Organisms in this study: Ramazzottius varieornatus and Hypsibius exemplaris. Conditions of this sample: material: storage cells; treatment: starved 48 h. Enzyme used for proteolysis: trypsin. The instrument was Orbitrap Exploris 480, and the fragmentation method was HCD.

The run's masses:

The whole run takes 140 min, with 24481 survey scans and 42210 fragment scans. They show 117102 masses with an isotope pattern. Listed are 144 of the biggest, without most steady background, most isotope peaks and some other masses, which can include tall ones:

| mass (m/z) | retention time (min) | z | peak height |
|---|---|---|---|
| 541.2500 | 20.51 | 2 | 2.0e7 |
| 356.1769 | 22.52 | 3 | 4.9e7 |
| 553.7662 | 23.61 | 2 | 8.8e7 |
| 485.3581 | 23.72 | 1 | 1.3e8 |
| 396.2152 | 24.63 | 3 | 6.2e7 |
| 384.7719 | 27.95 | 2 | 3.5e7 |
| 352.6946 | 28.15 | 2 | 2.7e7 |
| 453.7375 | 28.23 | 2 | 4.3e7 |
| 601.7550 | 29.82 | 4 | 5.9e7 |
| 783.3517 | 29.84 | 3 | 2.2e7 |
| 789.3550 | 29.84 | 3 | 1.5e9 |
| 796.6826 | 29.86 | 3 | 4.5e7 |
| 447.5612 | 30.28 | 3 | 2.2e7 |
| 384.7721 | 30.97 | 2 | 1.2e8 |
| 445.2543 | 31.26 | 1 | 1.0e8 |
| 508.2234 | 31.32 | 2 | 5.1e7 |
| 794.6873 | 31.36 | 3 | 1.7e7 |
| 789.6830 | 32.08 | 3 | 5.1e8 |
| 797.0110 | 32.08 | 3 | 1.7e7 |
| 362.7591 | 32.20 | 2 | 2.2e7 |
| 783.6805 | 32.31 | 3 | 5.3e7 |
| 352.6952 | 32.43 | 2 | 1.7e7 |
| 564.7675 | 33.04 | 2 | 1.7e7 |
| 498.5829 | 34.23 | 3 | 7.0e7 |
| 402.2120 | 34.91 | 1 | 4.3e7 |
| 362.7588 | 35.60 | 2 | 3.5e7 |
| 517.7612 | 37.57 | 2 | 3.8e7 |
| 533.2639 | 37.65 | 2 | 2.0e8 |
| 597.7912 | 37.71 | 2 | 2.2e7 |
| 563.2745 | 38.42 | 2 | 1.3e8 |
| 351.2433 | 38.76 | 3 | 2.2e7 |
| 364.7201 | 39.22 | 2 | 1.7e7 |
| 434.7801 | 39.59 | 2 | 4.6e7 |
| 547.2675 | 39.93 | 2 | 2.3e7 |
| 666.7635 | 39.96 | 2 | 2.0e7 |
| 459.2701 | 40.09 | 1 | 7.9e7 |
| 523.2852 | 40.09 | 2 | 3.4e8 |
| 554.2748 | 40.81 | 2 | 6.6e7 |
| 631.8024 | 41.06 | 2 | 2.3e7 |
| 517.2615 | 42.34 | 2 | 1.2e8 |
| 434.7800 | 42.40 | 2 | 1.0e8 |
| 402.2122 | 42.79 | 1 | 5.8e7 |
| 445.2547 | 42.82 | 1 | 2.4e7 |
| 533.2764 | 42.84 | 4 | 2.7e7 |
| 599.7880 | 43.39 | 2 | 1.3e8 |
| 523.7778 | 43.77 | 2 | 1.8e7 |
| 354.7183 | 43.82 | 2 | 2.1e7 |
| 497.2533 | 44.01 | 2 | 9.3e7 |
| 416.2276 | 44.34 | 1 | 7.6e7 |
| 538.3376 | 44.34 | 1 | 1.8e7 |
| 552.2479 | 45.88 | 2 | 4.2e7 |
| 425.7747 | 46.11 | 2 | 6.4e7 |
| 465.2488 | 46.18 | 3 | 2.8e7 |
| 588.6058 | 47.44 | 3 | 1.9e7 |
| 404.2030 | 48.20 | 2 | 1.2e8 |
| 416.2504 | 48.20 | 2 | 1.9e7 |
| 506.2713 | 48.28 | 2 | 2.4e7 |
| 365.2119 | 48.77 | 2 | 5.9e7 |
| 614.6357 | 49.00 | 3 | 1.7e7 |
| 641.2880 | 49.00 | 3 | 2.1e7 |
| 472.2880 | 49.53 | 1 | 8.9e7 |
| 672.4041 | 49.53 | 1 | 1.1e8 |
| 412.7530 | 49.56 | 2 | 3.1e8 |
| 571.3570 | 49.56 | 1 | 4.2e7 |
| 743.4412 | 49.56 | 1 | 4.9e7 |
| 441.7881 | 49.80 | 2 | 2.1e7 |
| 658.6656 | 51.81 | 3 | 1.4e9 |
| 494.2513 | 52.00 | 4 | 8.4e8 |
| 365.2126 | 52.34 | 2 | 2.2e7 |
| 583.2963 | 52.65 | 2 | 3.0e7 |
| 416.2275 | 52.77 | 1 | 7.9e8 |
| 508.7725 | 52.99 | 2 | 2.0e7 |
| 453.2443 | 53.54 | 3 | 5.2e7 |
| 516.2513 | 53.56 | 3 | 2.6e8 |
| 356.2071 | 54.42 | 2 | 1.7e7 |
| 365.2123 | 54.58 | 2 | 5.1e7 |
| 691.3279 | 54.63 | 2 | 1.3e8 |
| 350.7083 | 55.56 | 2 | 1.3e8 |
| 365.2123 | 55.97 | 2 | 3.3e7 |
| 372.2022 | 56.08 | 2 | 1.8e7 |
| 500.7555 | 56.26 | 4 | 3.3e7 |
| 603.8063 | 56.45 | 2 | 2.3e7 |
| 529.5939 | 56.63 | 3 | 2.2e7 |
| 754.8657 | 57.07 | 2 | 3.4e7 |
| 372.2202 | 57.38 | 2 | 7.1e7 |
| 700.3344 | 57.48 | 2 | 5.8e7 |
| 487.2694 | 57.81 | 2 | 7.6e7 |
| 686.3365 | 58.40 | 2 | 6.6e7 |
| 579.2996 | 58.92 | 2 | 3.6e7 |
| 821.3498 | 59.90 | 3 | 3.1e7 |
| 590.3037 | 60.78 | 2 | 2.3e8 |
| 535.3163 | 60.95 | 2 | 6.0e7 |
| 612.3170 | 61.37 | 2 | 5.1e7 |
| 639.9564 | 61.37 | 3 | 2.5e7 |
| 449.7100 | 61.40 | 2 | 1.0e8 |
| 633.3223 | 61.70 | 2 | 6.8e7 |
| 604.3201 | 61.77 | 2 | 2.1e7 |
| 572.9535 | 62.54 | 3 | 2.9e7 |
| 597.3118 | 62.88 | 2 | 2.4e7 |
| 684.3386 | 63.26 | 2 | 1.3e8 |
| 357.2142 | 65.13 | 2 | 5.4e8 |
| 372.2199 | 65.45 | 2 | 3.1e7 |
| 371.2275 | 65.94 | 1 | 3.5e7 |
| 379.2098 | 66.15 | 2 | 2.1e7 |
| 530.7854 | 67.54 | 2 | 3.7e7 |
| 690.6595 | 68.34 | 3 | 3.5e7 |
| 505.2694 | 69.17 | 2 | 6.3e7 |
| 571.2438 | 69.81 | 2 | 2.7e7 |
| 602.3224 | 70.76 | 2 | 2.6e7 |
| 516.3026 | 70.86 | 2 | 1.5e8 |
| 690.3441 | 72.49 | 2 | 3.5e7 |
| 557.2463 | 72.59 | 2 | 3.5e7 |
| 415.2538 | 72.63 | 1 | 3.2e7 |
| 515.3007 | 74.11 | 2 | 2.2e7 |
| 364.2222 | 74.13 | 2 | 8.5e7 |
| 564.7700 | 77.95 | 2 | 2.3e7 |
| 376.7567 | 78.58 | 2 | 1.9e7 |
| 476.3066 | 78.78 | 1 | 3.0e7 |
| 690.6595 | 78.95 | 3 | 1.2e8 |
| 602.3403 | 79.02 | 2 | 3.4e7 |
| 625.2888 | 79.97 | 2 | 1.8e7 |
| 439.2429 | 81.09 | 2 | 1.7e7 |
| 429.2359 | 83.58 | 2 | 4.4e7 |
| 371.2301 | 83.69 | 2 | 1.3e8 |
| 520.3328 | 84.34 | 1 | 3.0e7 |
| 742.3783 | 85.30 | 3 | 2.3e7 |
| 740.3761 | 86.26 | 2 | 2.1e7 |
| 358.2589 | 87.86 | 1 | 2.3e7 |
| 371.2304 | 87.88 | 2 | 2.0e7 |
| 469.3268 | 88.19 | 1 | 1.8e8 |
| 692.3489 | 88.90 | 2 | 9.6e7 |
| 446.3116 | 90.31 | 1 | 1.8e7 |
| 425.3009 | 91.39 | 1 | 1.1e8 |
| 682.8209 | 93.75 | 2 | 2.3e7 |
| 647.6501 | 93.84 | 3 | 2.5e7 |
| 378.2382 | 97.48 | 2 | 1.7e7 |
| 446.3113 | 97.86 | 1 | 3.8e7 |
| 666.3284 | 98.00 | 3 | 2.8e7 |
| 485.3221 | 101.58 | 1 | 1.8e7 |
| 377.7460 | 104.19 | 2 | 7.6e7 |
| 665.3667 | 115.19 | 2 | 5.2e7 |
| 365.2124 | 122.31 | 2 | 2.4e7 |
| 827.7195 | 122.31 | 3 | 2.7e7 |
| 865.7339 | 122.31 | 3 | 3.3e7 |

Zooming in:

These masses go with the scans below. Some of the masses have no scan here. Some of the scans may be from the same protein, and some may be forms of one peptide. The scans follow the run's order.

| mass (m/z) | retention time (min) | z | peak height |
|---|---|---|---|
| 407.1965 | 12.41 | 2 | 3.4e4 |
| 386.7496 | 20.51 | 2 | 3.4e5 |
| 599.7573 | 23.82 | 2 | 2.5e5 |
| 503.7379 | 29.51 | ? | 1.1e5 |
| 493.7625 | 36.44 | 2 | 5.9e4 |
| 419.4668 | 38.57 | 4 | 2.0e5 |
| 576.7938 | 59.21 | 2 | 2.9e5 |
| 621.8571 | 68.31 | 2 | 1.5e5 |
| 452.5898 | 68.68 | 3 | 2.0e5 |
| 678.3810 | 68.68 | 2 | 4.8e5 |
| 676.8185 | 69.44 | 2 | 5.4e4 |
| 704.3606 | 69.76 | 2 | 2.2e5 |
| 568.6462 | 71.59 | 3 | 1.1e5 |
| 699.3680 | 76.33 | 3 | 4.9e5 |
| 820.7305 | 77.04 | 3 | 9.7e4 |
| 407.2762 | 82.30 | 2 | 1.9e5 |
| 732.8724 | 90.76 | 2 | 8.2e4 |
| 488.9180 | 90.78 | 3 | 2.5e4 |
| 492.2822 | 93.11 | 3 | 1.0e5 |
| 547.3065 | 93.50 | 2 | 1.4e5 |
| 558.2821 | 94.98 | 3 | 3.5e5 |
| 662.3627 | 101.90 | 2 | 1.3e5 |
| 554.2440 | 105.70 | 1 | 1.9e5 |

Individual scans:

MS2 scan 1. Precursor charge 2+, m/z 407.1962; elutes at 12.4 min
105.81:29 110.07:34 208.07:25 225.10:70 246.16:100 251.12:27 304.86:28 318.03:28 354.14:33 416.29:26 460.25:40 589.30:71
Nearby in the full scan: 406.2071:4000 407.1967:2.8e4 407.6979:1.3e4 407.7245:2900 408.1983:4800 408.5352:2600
Proposed peptide: SHEVDAR (95%)
From: Vinculin (RvY_00232, A0A1D1UCH8, Ramazzottius varieornatus)
Fragment ions: [(246.16, "y2"), (460.25, "y4"), (589.30, "y5"), (225.10, "b2"), (354.14, "b3"), (110.07, "H immonium")]

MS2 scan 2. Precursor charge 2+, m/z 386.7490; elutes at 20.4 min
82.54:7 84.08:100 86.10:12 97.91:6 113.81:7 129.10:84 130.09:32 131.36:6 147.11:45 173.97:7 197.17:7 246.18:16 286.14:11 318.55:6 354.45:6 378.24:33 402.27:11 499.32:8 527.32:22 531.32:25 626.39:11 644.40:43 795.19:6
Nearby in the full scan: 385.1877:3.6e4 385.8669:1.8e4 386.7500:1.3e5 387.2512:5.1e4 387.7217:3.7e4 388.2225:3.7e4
Proposed peptide: KLEGVVK (98%)
From: Large ribosomal subunit protein uL11 (BV898_15480, A0A9X6NKA3)
Fragment ions: [(147.11, "y1"), (246.18, "y2"), (402.27, "y4"), (531.32, "y5"), (644.40, "y6"), (527.32, "b5"), (626.39, "b6"), (129.10, "y1-H2O"), (130.09, "y1-NH3"), (499.32, "a5"), (378.24, "p-NH3++"), (286.14, "internal EGV"), (84.08, "K-NH3 immonium"), (86.10, "L/I immonium")]

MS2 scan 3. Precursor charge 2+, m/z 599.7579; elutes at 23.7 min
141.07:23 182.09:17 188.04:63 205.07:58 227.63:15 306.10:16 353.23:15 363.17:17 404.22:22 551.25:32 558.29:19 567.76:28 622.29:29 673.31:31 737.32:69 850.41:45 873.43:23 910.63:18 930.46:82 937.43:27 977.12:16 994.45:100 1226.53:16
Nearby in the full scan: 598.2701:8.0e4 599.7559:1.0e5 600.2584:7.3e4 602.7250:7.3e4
Proposed peptide: GM(+15.99)GSLDAM(+15.99)EQK (99%)
From: Inosine-5'-monophosphate dehydrogenase (BV898_00267, A0A1W0XFF2)
Fragment ions: [(404.22, "y3"), (551.25, "y4"), (622.29, "y5"), (737.32, "y6"), (850.41, "y7"), (937.43, "y8"), (994.45, "y9"), (205.07, "b2"), (558.29, "y5-CH4SO"), (930.46, "y9-CH4SO"), (141.07, "b2-CH4SO"), (567.76, "p-CH4SO++")]

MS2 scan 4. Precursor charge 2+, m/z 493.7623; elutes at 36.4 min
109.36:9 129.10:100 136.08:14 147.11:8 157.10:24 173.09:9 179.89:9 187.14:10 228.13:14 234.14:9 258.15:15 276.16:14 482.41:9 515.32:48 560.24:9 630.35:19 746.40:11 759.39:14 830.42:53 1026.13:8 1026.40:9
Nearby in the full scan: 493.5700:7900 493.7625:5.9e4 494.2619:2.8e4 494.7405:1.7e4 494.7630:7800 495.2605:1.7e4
Proposed peptide: GVAEDPALSK (99%)
From: Uncharacterized protein (BV898_15814, A0A9X6NC27)
Fragment ions: [(147.11, "y1"), (234.14, "y2"), (515.32, "y5"), (630.35, "y6"), (759.39, "y7"), (830.42, "y8"), (157.10, "b2"), (228.13, "b3"), (129.10, "a2")]

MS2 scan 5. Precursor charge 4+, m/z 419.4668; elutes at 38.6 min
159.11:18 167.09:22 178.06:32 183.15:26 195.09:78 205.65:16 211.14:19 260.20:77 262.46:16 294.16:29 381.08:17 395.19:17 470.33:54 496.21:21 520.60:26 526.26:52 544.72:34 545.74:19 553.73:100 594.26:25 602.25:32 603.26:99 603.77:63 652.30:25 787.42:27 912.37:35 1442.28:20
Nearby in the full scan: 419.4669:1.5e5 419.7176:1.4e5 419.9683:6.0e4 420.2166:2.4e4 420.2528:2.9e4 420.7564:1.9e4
Proposed peptide: VGHETINHSDDPILK (90%)
From: Vinculin (RvY_00232, A0A1D1UCH8, Ramazzottius varieornatus)
Fragment ions: [(260.20, "y2"), (470.33, "y4"), (787.42, "y7"), (294.16, "b3"), (545.74, "b10++"), (603.26, "b11++"), (594.26, "b11-H2O++")]

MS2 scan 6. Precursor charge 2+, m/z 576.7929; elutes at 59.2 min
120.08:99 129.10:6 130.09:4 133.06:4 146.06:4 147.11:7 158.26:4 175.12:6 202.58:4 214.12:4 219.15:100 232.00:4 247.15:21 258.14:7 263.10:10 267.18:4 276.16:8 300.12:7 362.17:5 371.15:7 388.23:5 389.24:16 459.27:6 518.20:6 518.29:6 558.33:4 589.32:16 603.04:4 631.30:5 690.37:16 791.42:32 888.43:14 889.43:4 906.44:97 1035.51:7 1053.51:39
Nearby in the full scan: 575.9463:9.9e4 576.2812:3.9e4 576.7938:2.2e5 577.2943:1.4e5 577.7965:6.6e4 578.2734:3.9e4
Proposed peptide: VFDTTAELEK (99%)
From: 6-phosphogluconolactonase (BV898_08848, A0A1W0WP55)
Fragment ions: [(147.11, "y1"), (276.16, "y2"), (389.24, "y3"), (589.32, "y5"), (690.37, "y6"), (791.42, "y7"), (906.44, "y8"), (1053.51, "y9"), (247.15, "b2"), (362.17, "b3"), (129.10, "y1-H2O"), (130.09, "y1-NH3"), (258.14, "y2-H2O"), (888.43, "y8-H2O"), (889.43, "y8-NH3"), (1035.51, "y9-H2O"), (219.15, "a2"), (263.10, "internal FD"), (120.08, "F immonium")]

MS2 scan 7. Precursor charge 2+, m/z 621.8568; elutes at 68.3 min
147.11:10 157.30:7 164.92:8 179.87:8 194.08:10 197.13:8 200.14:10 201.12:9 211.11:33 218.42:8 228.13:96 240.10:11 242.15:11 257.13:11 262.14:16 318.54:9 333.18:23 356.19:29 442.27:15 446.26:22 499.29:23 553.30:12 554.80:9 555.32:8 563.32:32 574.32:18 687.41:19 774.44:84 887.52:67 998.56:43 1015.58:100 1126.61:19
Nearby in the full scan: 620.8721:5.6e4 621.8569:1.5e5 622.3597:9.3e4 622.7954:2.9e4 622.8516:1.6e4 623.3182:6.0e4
Proposed peptide: VQQLSLQLADK (99%)
From: Eukaryotic translation initiation factor 3 subunit C (BV898_08958, A0A1W0WP79)
Fragment ions: [(147.11, "y1"), (262.14, "y2"), (333.18, "y3"), (446.26, "y4"), (574.32, "y5"), (687.41, "y6"), (774.44, "y7"), (887.52, "y8"), (1015.58, "y9"), (228.13, "b2"), (356.19, "b3"), (998.56, "y9-NH3"), (499.29, "y9-H2O++"), (1126.61, "y10-NH3"), (563.32, "y10-H2O++"), (211.11, "b2-NH3"), (200.14, "a2"), (201.12, "internal LS"), (242.15, "internal QL"), (257.13, "internal QQ"), (442.27, "internal QLSL")]

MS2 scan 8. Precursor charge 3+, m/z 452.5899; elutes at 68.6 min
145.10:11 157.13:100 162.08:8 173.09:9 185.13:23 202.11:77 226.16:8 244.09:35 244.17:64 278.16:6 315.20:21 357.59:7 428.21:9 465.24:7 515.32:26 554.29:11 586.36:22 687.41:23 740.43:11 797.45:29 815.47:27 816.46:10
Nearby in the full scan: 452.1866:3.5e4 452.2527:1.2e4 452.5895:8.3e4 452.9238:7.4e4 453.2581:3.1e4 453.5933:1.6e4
Proposed peptide: AIGGEIGATASLAPK (99%)
From: Large ribosomal subunit protein uL11 (BV898_15480, A0A9X6NKA3)
Fragment ions: [(244.17, "y2"), (315.20, "y3"), (515.32, "y5"), (586.36, "y6"), (687.41, "y7"), (815.47, "y9"), (185.13, "b2"), (428.21, "b5"), (226.16, "y2-H2O"), (740.43, "y8-H2O"), (797.45, "y9-H2O"), (157.13, "a2"), (145.10, "internal AT-CO"), (173.09, "internal AT"), (244.09, "internal GGE")]

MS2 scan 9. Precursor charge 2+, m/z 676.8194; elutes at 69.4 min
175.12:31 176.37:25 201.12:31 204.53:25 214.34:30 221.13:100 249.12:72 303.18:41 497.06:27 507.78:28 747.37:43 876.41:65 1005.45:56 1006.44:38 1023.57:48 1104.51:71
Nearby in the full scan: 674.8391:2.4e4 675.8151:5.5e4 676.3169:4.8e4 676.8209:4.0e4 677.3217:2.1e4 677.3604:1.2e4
Proposed peptide: TFVEELDTDQR (98%)
From: 6-phosphogluconolactonase (BV898_08848, A0A1W0WP55)
Fragment ions: [(175.12, "y1"), (303.18, "y2"), (747.37, "y6"), (876.41, "y7"), (1005.45, "y8"), (1104.51, "y9"), (249.12, "b2"), (221.13, "a2")]

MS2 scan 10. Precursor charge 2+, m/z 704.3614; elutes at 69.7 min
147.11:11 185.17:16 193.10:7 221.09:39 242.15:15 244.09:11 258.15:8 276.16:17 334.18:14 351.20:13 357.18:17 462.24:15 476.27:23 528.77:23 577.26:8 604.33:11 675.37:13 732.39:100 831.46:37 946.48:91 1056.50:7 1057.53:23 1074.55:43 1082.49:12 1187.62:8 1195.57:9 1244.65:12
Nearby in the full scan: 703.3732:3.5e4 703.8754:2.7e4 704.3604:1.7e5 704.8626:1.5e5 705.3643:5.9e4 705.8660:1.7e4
Proposed peptide: YGLQDVGAQSIEK (99%)
From: Inosine-5'-monophosphate dehydrogenase (BV898_00267, A0A1W0XFF2)
Fragment ions: [(147.11, "y1"), (276.16, "y2"), (476.27, "y4"), (604.33, "y5"), (675.37, "y6"), (732.39, "y7"), (831.46, "y8"), (946.48, "y9"), (1074.55, "y10"), (1187.62, "y11"), (1244.65, "y12"), (221.09, "b2"), (334.18, "b3"), (462.24, "b4"), (577.26, "b5"), (258.15, "y2-H2O"), (1057.53, "y10-NH3"), (528.77, "y10-H2O++"), (193.10, "a2"), (242.15, "internal LQ"), (244.09, "internal QD"), (357.18, "internal LQD")]

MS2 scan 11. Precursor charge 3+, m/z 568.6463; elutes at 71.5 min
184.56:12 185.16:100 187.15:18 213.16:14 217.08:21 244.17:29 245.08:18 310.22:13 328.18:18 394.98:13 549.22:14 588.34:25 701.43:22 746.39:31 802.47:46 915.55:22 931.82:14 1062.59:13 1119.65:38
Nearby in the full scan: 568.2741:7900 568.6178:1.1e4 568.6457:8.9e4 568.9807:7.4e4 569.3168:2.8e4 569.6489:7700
Proposed peptide: VIDEQGFITITDKPK (99%)
From: Eukaryotic translation initiation factor 3 subunit C (BV898_08958, A0A1W0WP79)
Fragment ions: [(244.17, "y2"), (588.34, "y5"), (701.43, "y6"), (802.47, "y7"), (915.55, "y8"), (1119.65, "y10"), (746.39, "y13++"), (213.16, "b2"), (328.18, "b3"), (185.16, "a2"), (217.08, "internal TD"), (245.08, "internal DE")]

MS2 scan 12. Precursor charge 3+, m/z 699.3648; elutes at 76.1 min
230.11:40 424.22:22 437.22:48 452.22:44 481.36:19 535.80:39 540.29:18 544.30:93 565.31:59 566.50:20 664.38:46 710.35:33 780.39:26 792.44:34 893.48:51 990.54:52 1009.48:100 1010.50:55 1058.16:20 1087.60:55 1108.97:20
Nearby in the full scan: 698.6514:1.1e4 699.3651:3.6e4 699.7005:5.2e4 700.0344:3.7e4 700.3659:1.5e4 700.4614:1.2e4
Proposed peptide: TQETIHLADPPTQVLYNR (99%)
From: Eukaryotic translation initiation factor 3 subunit C (BV898_08958, A0A1W0WP79)
Fragment ions: [(452.22, "y3"), (565.31, "y4"), (664.38, "y5"), (792.44, "y6"), (893.48, "y7"), (990.54, "y8"), (544.30, "y9++"), (230.11, "b2"), (710.35, "b6"), (424.22, "internal PPTQ"), (437.22, "internal HLAD")]

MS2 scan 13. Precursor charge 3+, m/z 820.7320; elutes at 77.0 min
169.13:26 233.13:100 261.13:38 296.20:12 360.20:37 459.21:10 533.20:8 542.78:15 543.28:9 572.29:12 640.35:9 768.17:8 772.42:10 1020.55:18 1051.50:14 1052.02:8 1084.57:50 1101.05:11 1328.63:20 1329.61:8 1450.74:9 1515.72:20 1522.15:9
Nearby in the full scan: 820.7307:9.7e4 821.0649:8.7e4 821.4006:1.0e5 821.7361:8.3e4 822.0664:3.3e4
Proposed peptide: M(+15.99)IVSEDLAASVDEPSQTVIM(+15.99)HR (90%)
From: Eukaryotic translation initiation factor 3 subunit C (BV898_08958, A0A1W0WP79)
Fragment ions: [(459.21, "y3"), (572.29, "y4"), (772.42, "y6"), (1084.57, "y9"), (542.78, "y9++"), (1328.63, "y11"), (261.13, "b2"), (360.20, "b3"), (1450.74, "y13-CH4SO"), (296.20, "b3-CH4SO"), (233.13, "a2")]

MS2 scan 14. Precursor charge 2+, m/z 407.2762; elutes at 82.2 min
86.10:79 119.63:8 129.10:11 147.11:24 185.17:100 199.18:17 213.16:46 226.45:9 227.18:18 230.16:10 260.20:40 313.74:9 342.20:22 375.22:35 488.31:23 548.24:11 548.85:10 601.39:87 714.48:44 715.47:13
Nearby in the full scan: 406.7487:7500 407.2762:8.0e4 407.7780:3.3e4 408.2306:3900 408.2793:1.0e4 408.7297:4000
Proposed peptide: VLLIDLK (99%)
From: Phosphotransferase (RvY_04713-1, A0A1D1USK5, Ramazzottius varieornatus)
Fragment ions: [(147.11, "y1"), (260.20, "y2"), (375.22, "y3"), (488.31, "y4"), (601.39, "y5"), (714.48, "y6"), (213.16, "b2"), (129.10, "y1-H2O"), (185.17, "a2"), (199.18, "internal LL-CO"), (227.18, "internal LL"), (342.20, "internal LID"), (86.10, "L/I immonium")]

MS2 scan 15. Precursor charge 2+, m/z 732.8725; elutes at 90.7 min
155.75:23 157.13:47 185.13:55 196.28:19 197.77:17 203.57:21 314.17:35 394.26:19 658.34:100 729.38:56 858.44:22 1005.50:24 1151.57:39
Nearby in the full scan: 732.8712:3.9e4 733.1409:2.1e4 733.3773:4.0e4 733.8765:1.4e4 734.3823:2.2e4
Proposed peptide: ALEFFQAPADVEK (90%)
From: Solute carrier family 2, facilitated glucose transporter member 3 (BV898_04936, A0A1W0X161)
Fragment ions: [(658.34, "y6"), (729.38, "y7"), (1151.57, "y10"), (185.13, "b2"), (314.17, "b3"), (157.13, "a2")]

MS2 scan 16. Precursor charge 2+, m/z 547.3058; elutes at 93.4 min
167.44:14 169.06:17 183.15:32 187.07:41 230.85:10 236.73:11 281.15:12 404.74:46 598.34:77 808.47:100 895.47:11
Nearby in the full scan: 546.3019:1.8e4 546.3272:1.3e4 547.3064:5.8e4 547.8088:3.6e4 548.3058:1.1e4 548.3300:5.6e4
Proposed peptide: EGVPIFYIR (80%)
From: Eukaryotic translation initiation factor 3 subunit C (BV898_08958, A0A1W0WP79), if the peptide is right
Fragment ions: [(598.34, "y4"), (808.47, "y6"), (404.74, "y6++"), (187.07, "b2"), (169.06, "b2-H2O")]

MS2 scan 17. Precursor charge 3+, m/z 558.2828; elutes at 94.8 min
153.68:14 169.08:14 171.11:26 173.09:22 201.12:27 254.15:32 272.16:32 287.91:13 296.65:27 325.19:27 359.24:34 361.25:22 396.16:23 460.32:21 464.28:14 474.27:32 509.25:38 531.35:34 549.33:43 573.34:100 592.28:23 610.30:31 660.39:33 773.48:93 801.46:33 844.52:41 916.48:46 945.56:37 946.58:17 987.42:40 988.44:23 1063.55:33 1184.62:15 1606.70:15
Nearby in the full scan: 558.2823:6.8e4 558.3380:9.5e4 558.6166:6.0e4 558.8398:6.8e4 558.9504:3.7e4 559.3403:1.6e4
Proposed peptide: HSGNLTFDDIVDIAR (99%)
From: Large ribosomal subunit protein uL11 (BV898_15480, A0A9X6NKA3)
Fragment ions: [(359.24, "y3"), (474.27, "y4"), (573.34, "y5"), (801.46, "y7"), (916.48, "y8"), (1063.55, "y9"), (396.16, "b4"), (509.25, "b5"), (610.30, "b6"), (987.42, "b9"), (592.28, "b6-H2O"), (296.65, "b6-H2O++")]

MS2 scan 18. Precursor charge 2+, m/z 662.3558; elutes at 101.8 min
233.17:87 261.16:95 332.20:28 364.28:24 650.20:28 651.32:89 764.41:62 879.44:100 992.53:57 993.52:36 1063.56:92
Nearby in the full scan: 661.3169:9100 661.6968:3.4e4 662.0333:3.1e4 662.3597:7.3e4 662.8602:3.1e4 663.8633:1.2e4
Proposed peptide: FLALDLGGTNFR (90%)
From: Phosphotransferase (RvY_04713-1, A0A1D1USK5, Ramazzottius varieornatus)
Fragment ions: [(651.32, "y6"), (764.41, "y7"), (879.44, "y8"), (992.53, "y9"), (1063.56, "y10"), (261.16, "b2"), (332.20, "b3"), (233.17, "a2")]

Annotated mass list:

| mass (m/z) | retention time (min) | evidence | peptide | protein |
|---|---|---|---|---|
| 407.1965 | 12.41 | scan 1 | SHEVDAR | Vinculin (A0A1D1UCH8) |
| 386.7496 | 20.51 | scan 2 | KLEGVVK | Large ribosomal subunit protein uL11 (A0A9X6NKA3) |
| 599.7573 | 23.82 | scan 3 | GM(+15.99)GSLDAM(+15.99)EQK | Inosine-5'-monophosphate dehydrogenase (A0A1W0XFF2) |
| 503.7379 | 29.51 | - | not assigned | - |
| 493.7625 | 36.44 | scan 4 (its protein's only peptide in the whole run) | GVAEDPALSK | Uncharacterized protein (A0A9X6NC27) (rests on one peptide) |
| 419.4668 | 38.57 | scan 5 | VGHETINHSDDPILK | Vinculin (A0A1D1UCH8) |
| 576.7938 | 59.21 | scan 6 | VFDTTAELEK | 6-phosphogluconolactonase (A0A1W0WP55) |
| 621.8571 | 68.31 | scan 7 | VQQLSLQLADK | Eukaryotic translation initiation factor 3 subunit C (A0A1W0WP79) |
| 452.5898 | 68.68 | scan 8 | AIGGEIGATASLAPK | Large ribosomal subunit protein uL11 (A0A9X6NKA3) |
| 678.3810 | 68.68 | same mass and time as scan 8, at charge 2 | AIGGEIGATASLAPK | Large ribosomal subunit protein uL11 (A0A9X6NKA3) |
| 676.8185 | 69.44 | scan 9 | TFVEELDTDQR | 6-phosphogluconolactonase (A0A1W0WP55) |
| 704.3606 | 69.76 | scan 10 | YGLQDVGAQSIEK | Inosine-5'-monophosphate dehydrogenase (A0A1W0XFF2) |
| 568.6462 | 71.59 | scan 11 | VIDEQGFITITDKPK | Eukaryotic translation initiation factor 3 subunit C (A0A1W0WP79) |
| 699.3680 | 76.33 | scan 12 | TQETIHLADPPTQVLYNR | Eukaryotic translation initiation factor 3 subunit C (A0A1W0WP79) |
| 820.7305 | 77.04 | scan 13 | M(+15.99)IVSEDLAASVDEPSQTVIM(+15.99)HR | Eukaryotic translation initiation factor 3 subunit C (A0A1W0WP79) |
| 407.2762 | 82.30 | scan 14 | VLLIDLK | Phosphotransferase (A0A1D1USK5) |
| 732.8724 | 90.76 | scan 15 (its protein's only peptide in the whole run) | ALEFFQAPADVEK | Solute carrier family 2, facilitated glucose transporter member 3 (A0A1W0X161) (rests on one peptide) |
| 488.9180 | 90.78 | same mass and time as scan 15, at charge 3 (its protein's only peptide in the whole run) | ALEFFQAPADVEK | Solute carrier family 2, facilitated glucose transporter member 3 (A0A1W0X161) (rests on one peptide) |
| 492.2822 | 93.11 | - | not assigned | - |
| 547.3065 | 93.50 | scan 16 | EGVPIFYIR (uncertain) | Eukaryotic translation initiation factor 3 subunit C (A0A1W0WP79), if the peptide is right |
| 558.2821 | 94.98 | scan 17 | HSGNLTFDDIVDIAR | Large ribosomal subunit protein uL11 (A0A9X6NKA3) |
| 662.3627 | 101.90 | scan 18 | FLALDLGGTNFR | Phosphotransferase (A0A1D1USK5) |
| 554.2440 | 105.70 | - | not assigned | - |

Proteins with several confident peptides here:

- Scans 1 and 5: 2 peptides of Vinculin (RvY_00232, A0A1D1UCH8, Ramazzottius varieornatus). These scans cover residues 56-70 and 171-177 of its 1015 residues.
- Scans 2, 8 and 17: 3 peptides of Large ribosomal subunit protein uL11 (BV898_15480, A0A9X6NKA3). These scans cover residues 17-31, 100-114 and 124-130 of its 165 residues.
- Scans 3 and 10: 2 peptides of Inosine-5'-monophosphate dehydrogenase (BV898_00267, A0A1W0XFF2). These scans cover residues 447-457 and 500-512 of its 568 residues.
- Scans 6 and 9: 2 peptides of 6-phosphogluconolactonase (BV898_08848, A0A1W0WP55). These scans cover residues 9-18 and 347-357 of its 368 residues.
- Scans 7, 11, 12 and 13: 4 peptides of Eukaryotic translation initiation factor 3 subunit C (BV898_08958, A0A1W0WP79). These scans cover residues 287-301, 569-586, 800-821 and 827-837 of its 916 residues. Scan 16 may belong here too.
- Scans 14 and 18: 2 peptides of Phosphotransferase (RvY_04713-1, A0A1D1USK5, Ramazzottius varieornatus). These scans cover residues 69-87 of its 452 residues.